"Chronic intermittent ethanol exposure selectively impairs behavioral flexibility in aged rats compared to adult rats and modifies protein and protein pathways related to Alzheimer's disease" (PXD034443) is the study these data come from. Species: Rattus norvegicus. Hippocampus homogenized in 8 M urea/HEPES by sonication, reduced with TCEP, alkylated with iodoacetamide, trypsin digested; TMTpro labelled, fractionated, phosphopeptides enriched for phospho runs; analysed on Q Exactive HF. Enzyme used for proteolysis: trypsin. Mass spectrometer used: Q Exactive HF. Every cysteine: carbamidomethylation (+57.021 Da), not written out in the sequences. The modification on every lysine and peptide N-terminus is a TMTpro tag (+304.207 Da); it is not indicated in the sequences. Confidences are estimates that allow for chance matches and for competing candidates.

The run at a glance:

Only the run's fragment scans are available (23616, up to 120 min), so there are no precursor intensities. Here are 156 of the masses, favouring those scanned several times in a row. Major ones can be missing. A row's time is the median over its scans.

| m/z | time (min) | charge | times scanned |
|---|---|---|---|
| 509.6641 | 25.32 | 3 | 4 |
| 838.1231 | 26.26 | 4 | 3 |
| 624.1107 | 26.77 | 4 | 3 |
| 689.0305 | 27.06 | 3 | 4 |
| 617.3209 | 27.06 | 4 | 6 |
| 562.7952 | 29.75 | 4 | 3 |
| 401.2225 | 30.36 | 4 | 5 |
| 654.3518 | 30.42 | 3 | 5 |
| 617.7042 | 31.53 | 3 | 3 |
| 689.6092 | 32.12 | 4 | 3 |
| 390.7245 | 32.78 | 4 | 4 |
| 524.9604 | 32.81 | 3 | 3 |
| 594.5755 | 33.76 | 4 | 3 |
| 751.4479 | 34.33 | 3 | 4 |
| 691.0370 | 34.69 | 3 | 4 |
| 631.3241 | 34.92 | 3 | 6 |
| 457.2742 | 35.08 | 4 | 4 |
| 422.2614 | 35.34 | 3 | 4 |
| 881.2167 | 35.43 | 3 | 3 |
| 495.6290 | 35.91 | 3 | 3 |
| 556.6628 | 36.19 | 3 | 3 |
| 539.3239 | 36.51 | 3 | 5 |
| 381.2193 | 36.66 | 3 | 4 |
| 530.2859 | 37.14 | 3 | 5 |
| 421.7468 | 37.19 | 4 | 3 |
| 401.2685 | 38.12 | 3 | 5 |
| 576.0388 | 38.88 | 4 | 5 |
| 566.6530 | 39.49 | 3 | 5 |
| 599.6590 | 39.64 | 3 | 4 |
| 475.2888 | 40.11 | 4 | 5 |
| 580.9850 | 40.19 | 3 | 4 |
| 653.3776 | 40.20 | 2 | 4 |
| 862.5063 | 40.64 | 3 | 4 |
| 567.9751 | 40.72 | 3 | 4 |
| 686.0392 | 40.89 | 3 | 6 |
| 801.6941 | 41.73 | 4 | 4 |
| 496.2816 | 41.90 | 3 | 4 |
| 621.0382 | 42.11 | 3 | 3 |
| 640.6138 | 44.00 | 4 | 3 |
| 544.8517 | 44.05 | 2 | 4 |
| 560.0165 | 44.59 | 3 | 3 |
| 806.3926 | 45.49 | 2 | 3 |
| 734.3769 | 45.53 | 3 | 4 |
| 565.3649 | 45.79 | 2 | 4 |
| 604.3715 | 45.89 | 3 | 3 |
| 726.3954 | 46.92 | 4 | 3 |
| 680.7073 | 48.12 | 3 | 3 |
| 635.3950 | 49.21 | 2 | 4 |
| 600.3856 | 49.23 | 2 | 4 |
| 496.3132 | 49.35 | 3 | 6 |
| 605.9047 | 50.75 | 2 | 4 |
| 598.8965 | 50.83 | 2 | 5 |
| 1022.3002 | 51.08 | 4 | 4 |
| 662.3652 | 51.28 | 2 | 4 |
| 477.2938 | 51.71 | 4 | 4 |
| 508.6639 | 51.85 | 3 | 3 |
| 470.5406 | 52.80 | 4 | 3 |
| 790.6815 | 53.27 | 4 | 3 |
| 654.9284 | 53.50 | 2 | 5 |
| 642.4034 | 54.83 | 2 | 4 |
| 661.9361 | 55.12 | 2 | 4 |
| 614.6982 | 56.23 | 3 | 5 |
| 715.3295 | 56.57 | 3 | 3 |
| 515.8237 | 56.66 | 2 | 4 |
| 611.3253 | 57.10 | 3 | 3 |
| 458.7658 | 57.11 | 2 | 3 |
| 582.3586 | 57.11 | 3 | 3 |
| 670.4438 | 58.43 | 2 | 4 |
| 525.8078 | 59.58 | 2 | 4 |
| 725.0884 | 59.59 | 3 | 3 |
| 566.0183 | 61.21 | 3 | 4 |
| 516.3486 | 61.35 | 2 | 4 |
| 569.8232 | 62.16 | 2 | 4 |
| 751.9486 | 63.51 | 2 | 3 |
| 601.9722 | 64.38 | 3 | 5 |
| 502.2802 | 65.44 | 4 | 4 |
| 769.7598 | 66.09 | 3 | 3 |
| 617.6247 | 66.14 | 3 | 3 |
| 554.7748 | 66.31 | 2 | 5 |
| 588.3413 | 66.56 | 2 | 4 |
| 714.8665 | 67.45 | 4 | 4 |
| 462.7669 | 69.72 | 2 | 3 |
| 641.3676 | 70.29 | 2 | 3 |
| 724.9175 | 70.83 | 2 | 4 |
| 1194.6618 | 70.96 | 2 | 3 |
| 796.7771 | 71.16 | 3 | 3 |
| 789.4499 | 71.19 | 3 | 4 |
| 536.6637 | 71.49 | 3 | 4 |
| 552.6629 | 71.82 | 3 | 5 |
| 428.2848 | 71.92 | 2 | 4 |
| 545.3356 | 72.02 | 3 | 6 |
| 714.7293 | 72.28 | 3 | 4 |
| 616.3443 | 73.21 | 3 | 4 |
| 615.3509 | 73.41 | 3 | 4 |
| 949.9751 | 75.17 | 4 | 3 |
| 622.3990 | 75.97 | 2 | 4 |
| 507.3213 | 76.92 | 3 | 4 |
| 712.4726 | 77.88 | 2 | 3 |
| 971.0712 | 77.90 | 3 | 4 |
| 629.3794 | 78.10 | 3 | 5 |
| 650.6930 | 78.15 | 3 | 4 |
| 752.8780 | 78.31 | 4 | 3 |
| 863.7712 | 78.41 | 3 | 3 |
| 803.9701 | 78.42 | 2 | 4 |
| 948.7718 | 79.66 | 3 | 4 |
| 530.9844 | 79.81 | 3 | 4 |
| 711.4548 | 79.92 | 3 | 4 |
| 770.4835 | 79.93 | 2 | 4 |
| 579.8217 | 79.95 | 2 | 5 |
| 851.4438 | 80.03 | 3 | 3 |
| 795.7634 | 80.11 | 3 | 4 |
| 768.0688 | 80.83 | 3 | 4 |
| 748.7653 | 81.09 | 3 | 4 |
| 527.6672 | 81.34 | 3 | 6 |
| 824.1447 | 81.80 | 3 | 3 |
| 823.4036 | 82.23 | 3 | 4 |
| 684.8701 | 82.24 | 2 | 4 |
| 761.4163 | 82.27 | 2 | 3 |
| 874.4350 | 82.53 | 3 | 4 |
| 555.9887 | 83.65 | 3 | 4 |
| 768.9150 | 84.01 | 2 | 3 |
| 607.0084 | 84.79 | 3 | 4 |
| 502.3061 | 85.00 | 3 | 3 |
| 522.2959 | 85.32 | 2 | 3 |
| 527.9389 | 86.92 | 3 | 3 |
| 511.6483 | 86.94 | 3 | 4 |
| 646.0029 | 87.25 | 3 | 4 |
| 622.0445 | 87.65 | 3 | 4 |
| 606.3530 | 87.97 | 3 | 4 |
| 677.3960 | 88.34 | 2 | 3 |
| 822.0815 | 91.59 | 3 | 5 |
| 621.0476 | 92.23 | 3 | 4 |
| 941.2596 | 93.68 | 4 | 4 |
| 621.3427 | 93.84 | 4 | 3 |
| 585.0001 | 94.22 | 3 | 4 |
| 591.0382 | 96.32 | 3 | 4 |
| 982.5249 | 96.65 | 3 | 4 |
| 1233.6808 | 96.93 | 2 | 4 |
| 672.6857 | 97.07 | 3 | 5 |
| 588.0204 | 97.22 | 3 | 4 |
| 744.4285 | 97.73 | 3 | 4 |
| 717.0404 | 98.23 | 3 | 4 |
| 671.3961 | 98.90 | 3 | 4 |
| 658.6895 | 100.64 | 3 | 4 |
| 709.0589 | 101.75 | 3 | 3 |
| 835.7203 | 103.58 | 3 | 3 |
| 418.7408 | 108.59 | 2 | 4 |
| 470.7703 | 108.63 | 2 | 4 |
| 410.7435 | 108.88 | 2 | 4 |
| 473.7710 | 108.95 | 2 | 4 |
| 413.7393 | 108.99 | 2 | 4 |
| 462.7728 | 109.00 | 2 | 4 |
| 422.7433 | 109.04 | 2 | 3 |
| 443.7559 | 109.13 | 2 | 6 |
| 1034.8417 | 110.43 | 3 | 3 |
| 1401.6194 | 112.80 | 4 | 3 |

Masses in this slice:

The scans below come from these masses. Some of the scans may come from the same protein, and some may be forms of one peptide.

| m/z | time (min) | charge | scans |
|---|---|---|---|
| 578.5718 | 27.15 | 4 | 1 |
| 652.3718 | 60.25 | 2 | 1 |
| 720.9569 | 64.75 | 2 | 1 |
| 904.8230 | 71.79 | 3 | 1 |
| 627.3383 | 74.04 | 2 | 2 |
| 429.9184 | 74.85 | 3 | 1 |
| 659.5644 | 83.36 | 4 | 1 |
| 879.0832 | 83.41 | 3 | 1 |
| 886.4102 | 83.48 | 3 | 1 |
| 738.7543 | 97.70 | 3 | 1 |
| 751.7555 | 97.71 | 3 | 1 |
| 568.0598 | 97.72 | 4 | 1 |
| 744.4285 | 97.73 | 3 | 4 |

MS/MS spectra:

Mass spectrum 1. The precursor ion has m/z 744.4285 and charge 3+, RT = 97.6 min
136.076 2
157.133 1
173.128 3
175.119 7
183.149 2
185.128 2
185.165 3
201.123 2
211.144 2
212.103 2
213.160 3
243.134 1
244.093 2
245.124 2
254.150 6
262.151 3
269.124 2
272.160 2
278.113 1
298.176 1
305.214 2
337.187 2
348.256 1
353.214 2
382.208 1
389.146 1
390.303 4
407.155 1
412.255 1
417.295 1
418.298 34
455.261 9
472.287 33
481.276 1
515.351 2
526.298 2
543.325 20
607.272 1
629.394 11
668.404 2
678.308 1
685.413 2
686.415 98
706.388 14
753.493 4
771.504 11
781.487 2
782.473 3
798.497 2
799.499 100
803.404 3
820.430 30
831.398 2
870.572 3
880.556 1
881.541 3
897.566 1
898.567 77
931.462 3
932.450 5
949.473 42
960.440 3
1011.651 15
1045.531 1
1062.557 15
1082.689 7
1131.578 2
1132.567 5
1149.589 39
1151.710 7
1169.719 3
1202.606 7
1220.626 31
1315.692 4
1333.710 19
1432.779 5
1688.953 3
Plausible peptides:
- LPNGLVIASLENYAPLSR 99%
Labelled peaks: 136.076: immonium Y; 157.133: int IA-CO; 173.128: int SL-CO; 175.119: y1; 183.149: int PL-CO; 185.128: int IA; 185.165: int LV-CO; 201.123: int SL; 211.144: int PL; 212.103: int PN; 213.160: int LV; 243.134: int LE; 244.093: int EN; 245.124: y2-NH3; 254.150: int IAS-H2O; 262.151: y2; 269.124: int PNG; 272.160: int IAS; 278.113: int NY; 298.176: int PLS; 305.214: intact tag; 382.208: int PNGL; 389.146: int ENY-H2O; 390.303: a1; 407.155: int ENY; 418.298: b1; 455.261: y4-NH3; 472.287: y4; 481.276: int PNGLV; 515.351: b2; 526.298: y5-NH3; 543.325: y5; 629.394: b3; 668.404: b4-H2O; 686.415: b4; 706.388: y6; 771.504: a5; 781.487: b5-H2O; 782.473: b5-NH3; 799.499: b5; 803.404: y7-NH3; 820.430: y7; 870.572: a6; 880.556: b6-H2O; 881.541: b6-NH3; 898.567: b6; 931.462: y8-H2O; 932.450: y8-NH3; 949.473: y8; 1011.651: b7; 1045.531: y9-NH3; 1062.557: y9; 1082.689: b8; 1131.578: y10-H2O; 1132.567: y10-NH3; 1149.589: y10; 1151.710: b9-H2O; 1169.719: b9; 1202.606: y11-H2O; 1220.626: y11; 1315.692: y12-H2O; 1333.710: y12; 1432.779: y13; 1688.953: b13

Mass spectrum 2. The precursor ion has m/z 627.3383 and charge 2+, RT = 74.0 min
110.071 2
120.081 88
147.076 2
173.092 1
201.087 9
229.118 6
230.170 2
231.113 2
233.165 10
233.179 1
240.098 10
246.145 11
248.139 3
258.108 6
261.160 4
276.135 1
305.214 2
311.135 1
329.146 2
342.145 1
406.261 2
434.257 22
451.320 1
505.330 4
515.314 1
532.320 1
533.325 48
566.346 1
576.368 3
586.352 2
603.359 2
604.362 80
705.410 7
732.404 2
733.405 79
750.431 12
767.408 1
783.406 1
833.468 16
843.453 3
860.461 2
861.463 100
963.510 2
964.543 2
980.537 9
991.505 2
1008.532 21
Plausible peptides:
- EVAEQFLN 99%
Labelled peaks: 120.081: immonium F; 173.092: int AE-CO; 201.087: int AE; 229.118: y2-NH3; 233.165: int FL-CO; 240.098: int EQ-H2O; 246.145: y2; 248.139: int QF-CO; 258.108: int EQ; 261.160: int FL; 276.135: int QF; 305.214: intact tag; 311.135: int AEQ-H2O; 329.146: int AEQ; 406.261: a1; 434.257: b1; 505.330: a2; 515.314: b2-H2O; 533.325: b2; 576.368: a3; 586.352: b3-H2O; 604.362: b3; 705.410: a4; 733.405: b4; 833.468: a5; 843.453: b5-H2O; 861.463: b5; 980.537: a6; 991.505: b6-NH3; 1008.532: b6

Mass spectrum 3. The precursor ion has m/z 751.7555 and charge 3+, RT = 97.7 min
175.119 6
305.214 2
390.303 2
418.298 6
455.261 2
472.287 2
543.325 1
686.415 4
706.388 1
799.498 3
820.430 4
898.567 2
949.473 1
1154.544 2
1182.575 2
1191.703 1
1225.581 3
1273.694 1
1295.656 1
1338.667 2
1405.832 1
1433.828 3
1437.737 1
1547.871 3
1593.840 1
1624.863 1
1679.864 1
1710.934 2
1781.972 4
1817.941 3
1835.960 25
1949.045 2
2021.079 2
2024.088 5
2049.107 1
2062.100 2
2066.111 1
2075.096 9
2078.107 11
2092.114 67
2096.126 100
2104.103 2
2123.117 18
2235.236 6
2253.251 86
Plausible peptides: unknown

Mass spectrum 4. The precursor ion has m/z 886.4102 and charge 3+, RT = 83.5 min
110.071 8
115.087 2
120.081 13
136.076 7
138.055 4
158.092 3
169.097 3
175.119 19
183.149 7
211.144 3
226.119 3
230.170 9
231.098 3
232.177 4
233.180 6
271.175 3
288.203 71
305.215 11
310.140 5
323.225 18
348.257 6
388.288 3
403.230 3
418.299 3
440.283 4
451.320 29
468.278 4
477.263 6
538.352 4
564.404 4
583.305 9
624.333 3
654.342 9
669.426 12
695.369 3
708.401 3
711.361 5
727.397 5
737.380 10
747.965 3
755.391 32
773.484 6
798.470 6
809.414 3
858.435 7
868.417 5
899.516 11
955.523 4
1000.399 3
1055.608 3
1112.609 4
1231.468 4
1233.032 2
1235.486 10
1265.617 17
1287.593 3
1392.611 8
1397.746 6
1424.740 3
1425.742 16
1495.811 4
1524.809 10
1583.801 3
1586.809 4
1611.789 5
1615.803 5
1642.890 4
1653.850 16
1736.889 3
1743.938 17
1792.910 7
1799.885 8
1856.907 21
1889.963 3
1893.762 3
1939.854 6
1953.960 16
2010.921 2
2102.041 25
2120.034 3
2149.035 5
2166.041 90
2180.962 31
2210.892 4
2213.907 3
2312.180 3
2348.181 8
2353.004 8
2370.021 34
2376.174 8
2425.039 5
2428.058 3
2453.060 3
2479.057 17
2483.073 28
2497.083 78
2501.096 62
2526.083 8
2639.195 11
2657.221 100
Plausible peptides:
- GDFANANNFDNTFGQVSEDLR plus a sodium ion in place of a proton (+21.982 Da), site not determined 40%
- something else 60%
Labelled peaks: 120.081: immonium F; 158.092: y1-NH3; 175.119: y1; 271.175: y2-NH3; 288.203: y2; 305.215: intact tag; 403.230: y3; 477.263: b2; 624.333: b3; 695.369: b4; 809.414: b5; 1265.617: y11; 1392.611: b10; 1939.854: b15; 2180.962: y19; 2353.004: b19-NH3; 2370.021: b19; 2657.221: p

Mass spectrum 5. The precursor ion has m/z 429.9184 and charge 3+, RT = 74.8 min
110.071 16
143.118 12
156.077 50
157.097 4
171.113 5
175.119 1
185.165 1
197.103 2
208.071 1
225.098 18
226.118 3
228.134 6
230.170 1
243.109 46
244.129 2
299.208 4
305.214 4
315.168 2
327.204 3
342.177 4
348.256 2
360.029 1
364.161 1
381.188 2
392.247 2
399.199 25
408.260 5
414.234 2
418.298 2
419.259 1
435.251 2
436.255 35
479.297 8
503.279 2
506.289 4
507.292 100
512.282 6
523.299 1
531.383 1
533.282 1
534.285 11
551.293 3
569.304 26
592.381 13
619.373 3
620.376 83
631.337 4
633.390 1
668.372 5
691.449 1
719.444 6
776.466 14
Plausible peptides:
- MALVGLGVSH 99%
Labelled peaks: 110.071: immonium H; 143.118: int GL-CO; 156.077: y1; 157.097: int VG; 171.113: int GL; 225.098: y2-H2O; 226.118: int GVS-H2O; 228.134: int GLG; 243.109: y2; 244.129: int GVS; 305.214: intact tag; 327.204: int VGLG; 342.177: y3; 381.188: y4-H2O; 399.199: y4; 408.260: a1; 436.255: b1; 479.297: a2; 507.292: b2; 512.282: y5; 551.293: y6-H2O; 569.304: y6; 592.381: a3; 620.376: b3; 668.372: y7; 691.449: a4; 719.444: b4; 776.466: b5

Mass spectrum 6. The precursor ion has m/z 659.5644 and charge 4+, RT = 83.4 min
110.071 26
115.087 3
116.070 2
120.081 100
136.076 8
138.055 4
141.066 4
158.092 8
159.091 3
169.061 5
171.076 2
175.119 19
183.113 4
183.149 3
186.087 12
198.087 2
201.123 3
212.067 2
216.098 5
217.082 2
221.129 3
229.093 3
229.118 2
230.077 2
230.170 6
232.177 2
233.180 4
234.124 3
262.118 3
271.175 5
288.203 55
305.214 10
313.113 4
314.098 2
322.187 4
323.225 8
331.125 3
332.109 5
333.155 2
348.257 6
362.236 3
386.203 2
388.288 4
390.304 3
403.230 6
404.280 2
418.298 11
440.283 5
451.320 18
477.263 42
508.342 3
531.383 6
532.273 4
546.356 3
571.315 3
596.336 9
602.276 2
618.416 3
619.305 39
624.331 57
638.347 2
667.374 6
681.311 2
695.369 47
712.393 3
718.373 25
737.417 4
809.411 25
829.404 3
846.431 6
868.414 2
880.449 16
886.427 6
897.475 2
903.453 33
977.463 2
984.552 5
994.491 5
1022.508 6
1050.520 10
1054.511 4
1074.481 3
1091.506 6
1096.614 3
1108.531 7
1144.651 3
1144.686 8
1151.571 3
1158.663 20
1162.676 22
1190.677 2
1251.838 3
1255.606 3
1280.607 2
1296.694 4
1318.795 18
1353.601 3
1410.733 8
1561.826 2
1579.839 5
Plausible peptides:
- GDFANANNFDNTFGQVSEDLR 99%
Labelled peaks: 120.081: immonium F; 158.092: y1-NH3; 175.119: y1; 186.087: int AN; 198.087: int NT-H2O; 201.123: int DL-CO; 216.098: int NT; 217.082: int SE; 229.093: int NN; 229.118: int DL; 230.077: int DN; 234.124: int NF-CO; 262.118: int NF; 271.175: y2-NH3; 288.203: y2; 305.214: intact tag; 313.113: int DNT-H2O; 314.098: int SED-H2O; 331.125: int DNT; 332.109: int SED; 333.155: int FAN; 362.236: b1; 386.203: y3-NH3; 403.230: y3; 477.263: b2; 532.273: y4; 596.336: a3; 602.276: y5-NH3; 619.305: y5; 624.331: b3; 667.374: a4; 695.369: b4; 718.373: y6; 809.411: b5; 829.404: y7-NH3; 846.431: y7; 880.449: b6; 886.427: y8-NH3; 903.453: y8; 977.463: b7-NH3; 994.491: b7; 1050.520: y9; 1091.506: b8-NH3; 1108.531: b8; 1151.571: y10; 1255.606: b9; 1353.601: b10-NH3

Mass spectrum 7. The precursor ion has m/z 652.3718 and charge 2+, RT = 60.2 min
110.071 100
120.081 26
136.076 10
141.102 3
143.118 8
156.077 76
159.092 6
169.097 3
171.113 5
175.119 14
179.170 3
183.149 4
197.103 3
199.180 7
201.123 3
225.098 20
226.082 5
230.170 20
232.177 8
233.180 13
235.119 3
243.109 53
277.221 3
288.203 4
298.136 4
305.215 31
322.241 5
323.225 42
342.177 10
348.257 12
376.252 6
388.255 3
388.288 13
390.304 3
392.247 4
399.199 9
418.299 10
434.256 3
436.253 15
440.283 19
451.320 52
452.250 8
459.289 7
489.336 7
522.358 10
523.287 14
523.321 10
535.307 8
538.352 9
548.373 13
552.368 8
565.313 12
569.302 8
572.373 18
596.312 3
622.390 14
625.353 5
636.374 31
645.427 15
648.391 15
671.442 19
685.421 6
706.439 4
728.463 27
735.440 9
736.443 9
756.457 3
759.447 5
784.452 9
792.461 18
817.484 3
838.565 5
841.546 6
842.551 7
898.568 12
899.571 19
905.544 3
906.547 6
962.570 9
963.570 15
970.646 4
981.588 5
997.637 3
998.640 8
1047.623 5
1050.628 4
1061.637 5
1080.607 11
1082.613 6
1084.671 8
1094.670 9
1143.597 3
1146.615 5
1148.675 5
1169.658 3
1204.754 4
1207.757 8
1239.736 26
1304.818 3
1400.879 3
Relative to scan 5, this peptide measures about 16.00 Da heavier. The peaks in common include scan 5's y1, y2, y3, y4 and y6. Shifted by that mass: scan 5's b1 to 452.250, b2 to 523.287, b3 to 636.374, b4 to 735.440, b5 to 792.461.
Plausible peptides:
- M[Oxidation]ALVGLGVSH 99%
Labelled peaks: 110.071: immonium H; 156.077: y1; 225.098: y2-H2O; 243.109: y2; 305.215: intact tag; 342.177: y3; 399.199: y4; 452.250: b1; 459.289: b2-CH4SO; 523.287: b2; 569.302: y6; 572.373: b3-CH4SO; 636.374: b3; 671.442: b4-CH4SO; 728.463: b5-CH4SO; 735.440: b4; 792.461: b5; 841.546: b6-CH4SO; 898.568: b7-CH4SO; 905.544: b6; 962.570: b7; 997.637: b8-CH4SO; 1061.637: b8; 1084.671: b9-CH4SO; 1148.675: b9

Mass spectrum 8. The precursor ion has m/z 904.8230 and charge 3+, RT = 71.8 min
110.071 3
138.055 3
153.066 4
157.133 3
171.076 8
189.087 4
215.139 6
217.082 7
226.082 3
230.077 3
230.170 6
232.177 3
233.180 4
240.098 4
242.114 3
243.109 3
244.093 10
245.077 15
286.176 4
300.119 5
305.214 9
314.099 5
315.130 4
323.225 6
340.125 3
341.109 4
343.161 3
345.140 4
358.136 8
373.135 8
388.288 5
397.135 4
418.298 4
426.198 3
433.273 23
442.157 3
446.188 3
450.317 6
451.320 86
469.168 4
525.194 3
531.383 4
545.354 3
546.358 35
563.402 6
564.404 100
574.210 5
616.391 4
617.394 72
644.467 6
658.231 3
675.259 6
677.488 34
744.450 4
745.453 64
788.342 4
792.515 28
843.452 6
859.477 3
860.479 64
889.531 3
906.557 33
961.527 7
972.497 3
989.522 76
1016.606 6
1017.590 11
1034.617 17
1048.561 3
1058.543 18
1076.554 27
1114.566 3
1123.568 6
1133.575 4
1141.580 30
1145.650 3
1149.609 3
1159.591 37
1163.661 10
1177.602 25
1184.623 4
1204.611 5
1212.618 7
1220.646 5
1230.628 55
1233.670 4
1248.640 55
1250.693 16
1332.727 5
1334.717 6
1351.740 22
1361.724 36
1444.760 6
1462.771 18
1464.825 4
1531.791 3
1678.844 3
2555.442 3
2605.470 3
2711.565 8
Plausible peptides:
- QLAQDESTAITSEQNDILK 99%
Labelled peaks: 171.076: int ST-H2O; 189.087: int ST; 215.139: int IT; 217.082: int ES; 230.077: int ND; 243.109: int QN; 244.093: int QD; 245.077: int DE; 286.176: int TAI; 305.214: intact tag; 315.130: int AQD; 343.161: int NDI; 345.140: int SEQ; 358.136: int QND; 373.135: int QDE; 433.273: b1; 446.188: int TSEQ; 451.320: y1; 546.358: b2; 564.404: y2; 617.394: b3; 677.488: y3; 745.453: b4; 792.515: y4; 843.452: b5-NH3; 860.479: b5; 889.531: y5-NH3; 906.557: y5; 961.527: a6; 972.497: b6-NH3; 989.522: b6; 1016.606: y6-H2O; 1017.590: y6-NH3; 1034.617: y6; 1048.561: a7; 1058.543: b7-H2O; 1076.554: b7; 1145.650: y7-H2O; 1149.609: a8; 1159.591: b8-H2O; 1163.661: y7; 1177.602: b8; 1220.646: a9; 1230.628: b9-H2O; 1233.670: y8-NH3; 1248.640: b9; 1250.693: y8; 1334.717: y9-NH3; 1351.740: y9; 1361.724: b10; 1444.760: b11-H2O; 1462.771: b11; 1464.825: y10; 1531.791: b12-H2O; 1678.844: b13

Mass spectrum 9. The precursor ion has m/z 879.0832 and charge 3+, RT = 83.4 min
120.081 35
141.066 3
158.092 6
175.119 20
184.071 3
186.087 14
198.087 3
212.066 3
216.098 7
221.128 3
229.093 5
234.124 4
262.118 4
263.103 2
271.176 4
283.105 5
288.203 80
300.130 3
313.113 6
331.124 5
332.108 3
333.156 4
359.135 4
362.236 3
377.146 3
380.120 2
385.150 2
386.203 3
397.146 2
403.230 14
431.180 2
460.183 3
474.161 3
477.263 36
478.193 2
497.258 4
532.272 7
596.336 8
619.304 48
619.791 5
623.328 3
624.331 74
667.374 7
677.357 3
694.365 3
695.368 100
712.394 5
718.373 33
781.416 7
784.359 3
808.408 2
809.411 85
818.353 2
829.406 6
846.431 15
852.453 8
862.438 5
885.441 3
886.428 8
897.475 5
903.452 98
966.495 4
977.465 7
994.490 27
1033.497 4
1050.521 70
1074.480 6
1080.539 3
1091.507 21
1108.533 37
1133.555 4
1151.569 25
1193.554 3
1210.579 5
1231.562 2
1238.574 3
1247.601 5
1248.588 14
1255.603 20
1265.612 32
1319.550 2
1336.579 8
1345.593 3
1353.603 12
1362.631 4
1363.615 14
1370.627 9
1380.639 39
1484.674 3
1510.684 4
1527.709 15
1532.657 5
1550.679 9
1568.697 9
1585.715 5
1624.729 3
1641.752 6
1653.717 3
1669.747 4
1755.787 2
The same neutral mass as scan 6, at another charge and at about the same time. The peaks in common include scan 6's y3, y4, y5, y6, y7, y8, y9 and y10.
Plausible peptides:
- GDFANANNFDNTFGQVSEDLR 99%
Labelled peaks: 120.081: immonium F; 158.092: y1-NH3; 175.119: y1; 186.087: int AN; 198.087: int NT-H2O; 216.098: int NT; 229.093: int NN; 234.124: int NF-CO; 262.118: int NF; 263.103: int DF; 271.176: y2-NH3; 288.203: y2; 300.130: int NAN; 313.113: int DNT-H2O; 331.124: int DNT; 332.108: int SED; 333.156: int FAN; 362.236: b1; 377.146: int NFD; 386.203: y3-NH3; 403.230: y3; 431.180: int VSED; 477.263: b2; 478.193: int FDNT; 532.272: y4; 596.336: a3; 619.304: y5; 624.331: b3; 667.374: a4; 677.357: b4-H2O; 695.368: b4; 718.373: y6; 781.416: a5; 809.411: b5; 829.406: y7-NH3; 846.431: y7; 862.438: b6-H2O; 885.441: y8-H2O; 886.428: y8-NH3; 903.452: y8; 966.495: a7; 977.465: b7-NH3; 994.490: b7; 1033.497: y9-NH3; 1050.521: y9; 1080.539: a8; 1091.507: b8-NH3; 1108.533: b8; 1133.555: y10-H2O; 1151.569: y10; 1238.574: b9-NH3; 1247.601: y11-H2O; 1248.588: y11-NH3; 1255.603: b9; 1265.612: y11; 1353.603: b10-NH3; 1362.631: y12-H2O; 1363.615: y12-NH3; 1370.627: b10; 1380.639: y12; 1484.674: b11; 1510.684: y13-NH3; 1527.709: y13; 1568.697: b12-NH3; 1585.715: b12; 1624.729: y14-NH3; 1641.752: y14; 1755.787: y15

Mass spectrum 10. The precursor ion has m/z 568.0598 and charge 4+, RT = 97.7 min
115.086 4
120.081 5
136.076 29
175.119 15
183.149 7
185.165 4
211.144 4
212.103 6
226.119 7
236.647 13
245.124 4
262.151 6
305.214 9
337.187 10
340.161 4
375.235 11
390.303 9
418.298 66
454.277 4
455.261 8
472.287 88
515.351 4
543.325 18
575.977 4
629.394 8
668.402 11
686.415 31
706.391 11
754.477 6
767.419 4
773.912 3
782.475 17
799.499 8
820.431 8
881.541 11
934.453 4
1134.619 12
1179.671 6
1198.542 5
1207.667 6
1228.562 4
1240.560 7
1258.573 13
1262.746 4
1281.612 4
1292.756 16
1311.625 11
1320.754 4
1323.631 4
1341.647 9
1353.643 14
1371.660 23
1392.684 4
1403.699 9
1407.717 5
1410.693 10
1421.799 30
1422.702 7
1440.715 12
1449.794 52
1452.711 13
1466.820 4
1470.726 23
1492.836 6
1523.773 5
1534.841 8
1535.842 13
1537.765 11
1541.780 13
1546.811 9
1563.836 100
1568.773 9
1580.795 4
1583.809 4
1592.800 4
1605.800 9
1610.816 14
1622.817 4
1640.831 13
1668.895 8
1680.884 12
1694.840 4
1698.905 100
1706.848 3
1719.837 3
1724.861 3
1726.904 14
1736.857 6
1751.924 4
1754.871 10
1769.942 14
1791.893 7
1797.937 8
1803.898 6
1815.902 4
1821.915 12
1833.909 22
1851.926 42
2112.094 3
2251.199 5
Plausible peptides: unidentified

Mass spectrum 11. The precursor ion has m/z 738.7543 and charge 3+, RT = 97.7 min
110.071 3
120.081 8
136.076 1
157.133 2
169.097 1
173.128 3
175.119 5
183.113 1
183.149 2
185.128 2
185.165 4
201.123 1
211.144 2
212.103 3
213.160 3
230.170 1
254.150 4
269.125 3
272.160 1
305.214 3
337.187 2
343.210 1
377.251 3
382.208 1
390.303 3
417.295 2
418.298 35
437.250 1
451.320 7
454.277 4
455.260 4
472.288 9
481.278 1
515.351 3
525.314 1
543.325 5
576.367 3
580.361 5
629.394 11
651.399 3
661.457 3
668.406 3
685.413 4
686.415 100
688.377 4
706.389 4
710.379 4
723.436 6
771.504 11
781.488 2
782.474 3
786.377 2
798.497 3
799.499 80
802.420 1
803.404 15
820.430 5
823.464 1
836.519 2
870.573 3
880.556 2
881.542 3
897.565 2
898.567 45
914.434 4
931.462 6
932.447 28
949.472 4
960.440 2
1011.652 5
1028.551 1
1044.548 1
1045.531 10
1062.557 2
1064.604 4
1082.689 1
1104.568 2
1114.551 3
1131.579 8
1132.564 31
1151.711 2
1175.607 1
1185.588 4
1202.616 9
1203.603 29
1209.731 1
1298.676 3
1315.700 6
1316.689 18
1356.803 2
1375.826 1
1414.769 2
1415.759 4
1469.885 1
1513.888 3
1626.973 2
Plausible peptides: unassigned

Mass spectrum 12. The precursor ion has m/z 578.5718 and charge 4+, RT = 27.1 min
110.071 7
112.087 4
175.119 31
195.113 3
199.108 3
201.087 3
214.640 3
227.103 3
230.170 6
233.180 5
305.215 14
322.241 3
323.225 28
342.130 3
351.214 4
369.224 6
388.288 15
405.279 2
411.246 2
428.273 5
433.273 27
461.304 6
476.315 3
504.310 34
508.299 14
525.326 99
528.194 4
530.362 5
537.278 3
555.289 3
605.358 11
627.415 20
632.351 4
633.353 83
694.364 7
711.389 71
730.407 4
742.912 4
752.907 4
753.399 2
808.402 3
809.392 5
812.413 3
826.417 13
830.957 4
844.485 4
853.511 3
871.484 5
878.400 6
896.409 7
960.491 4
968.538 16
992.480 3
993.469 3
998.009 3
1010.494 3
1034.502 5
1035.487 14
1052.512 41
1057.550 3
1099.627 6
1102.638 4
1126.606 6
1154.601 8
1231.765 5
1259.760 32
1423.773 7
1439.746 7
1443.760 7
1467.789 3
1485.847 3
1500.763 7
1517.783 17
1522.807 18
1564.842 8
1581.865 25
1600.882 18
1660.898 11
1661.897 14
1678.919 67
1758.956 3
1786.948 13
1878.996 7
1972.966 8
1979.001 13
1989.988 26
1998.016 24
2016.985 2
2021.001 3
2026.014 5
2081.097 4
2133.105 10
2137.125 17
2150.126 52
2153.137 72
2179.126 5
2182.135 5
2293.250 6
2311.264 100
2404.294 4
Plausible peptides:
- QAEPPKPEDGEPPRR 99%
Labelled peaks: 112.087: immonium R-NH3; 175.119: y1; 195.113: int PP; 199.108: int EP-CO; 201.087: int AE; 214.640: y3++; 227.103: int EP; 305.215: intact tag; 342.130: int PED; 351.214: int PPR; 405.279: a1; 411.246: y3-NH3; 428.273: y3; 433.273: b1; 476.315: a2; 504.310: b2; 508.299: y4-NH3; 525.326: y4; 528.194: int PEDGE; 530.362: int PK; 605.358: a3; 627.415: int PPK; 633.353: b3; 694.364: y6-NH3; 711.389: y6; 730.407: b4; 742.912: y10++; 808.402: y7-H2O; 809.392: y7-NH3; 826.417: y7; 830.957: y12-H2O++; 853.511: int PPKPE; 871.484: int PKPED; 968.538: int PPKPED; 1034.502: y9-H2O; 1035.487: y9-NH3; 1052.512: y9; 1231.765: a6; 1259.760: b6; 1467.789: y10-NH3; 1485.847: b8; 1564.842: y11-NH3; 1581.865: y11; 1600.882: b9; 1660.898: y12-H2O; 1661.897: y12-NH3; 1678.919: y12; 1758.956: a11; 1786.948: b11; 1878.996: y14; 2311.264: p

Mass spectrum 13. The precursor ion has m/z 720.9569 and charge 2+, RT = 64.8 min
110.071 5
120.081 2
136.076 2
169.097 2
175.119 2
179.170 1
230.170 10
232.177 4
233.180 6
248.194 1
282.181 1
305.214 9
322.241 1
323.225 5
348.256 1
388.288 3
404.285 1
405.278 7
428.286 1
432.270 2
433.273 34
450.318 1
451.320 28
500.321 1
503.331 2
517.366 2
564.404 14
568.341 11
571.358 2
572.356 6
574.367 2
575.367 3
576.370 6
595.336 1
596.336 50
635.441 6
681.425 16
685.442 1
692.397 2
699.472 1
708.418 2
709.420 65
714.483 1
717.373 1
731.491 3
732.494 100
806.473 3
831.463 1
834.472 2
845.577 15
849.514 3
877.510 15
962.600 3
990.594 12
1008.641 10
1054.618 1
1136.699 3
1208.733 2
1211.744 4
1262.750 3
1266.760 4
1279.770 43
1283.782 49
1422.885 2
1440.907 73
Plausible peptides:
- QYLPAIK 99%
Labelled peaks: 136.076: immonium Y; 169.097: int PA; 282.181: int LPA; 305.214: intact tag; 405.278: a1; 433.273: b1; 451.320: y1; 564.404: y2; 568.341: a2; 596.336: b2; 635.441: y3; 681.425: a3; 692.397: b3-NH3; 709.420: b3; 714.483: y4-H2O; 732.494: y4; 806.473: b4; 845.577: y5; 849.514: a5; 877.510: b5; 962.600: a6; 990.594: b6; 1008.641: y6; 1440.907: p

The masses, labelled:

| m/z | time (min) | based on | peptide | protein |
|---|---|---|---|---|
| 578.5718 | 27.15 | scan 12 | QAEPPKPEDGEPPRR | Prrc2c |
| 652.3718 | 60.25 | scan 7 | M[Oxidation]ALVGLGVSH | Uqcrc2 |
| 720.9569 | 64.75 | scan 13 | QYLPAIK | Fga |
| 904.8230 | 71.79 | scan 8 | QLAQDESTAITSEQNDILK | Prrc2c |
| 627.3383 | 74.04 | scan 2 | EVAEQFLN | Uqcrc2 |
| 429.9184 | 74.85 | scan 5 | MALVGLGVSH | Uqcrc2 |
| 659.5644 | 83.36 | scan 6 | GDFANANNFDNTFGQVSEDLR | Fga |
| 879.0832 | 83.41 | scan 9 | GDFANANNFDNTFGQVSEDLR | Fga |
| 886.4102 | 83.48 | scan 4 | GDFANANNFDNTFGQVSEDLR with a sodium ion in place of a proton (+21.982 Da); the site is not settled (only a guess) | Fga, if the peptide is right |
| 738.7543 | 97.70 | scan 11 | unknown | - |
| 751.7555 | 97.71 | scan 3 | unknown | - |
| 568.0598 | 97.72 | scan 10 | unknown | - |
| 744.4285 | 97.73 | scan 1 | LPNGLVIASLENYAPLSR | Uqcrc2 |

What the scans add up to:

- Scans 1, 2, 5 and 7: 3 peptides of Cytochrome b-c1 complex subunit 2, mitochondrial (Uqcrc2, P32551). These scans cover residues 42-59, 217-226 and 231-238 of its 452 residues.
- Scans 6, 9 and 13: 2 peptides of Fibrinogen alpha chain (Fga, P06399). These scans cover residues 116-136 and 220-226 of its 782 residues. Scan 4 may belong here too.
- Scans 8 and 12: 2 peptides of Proline-rich coiled-coil 2C (Prrc2c, A0ABK0LXS5). These scans cover residues 196-214 and 1366-1380 of its 2864 residues.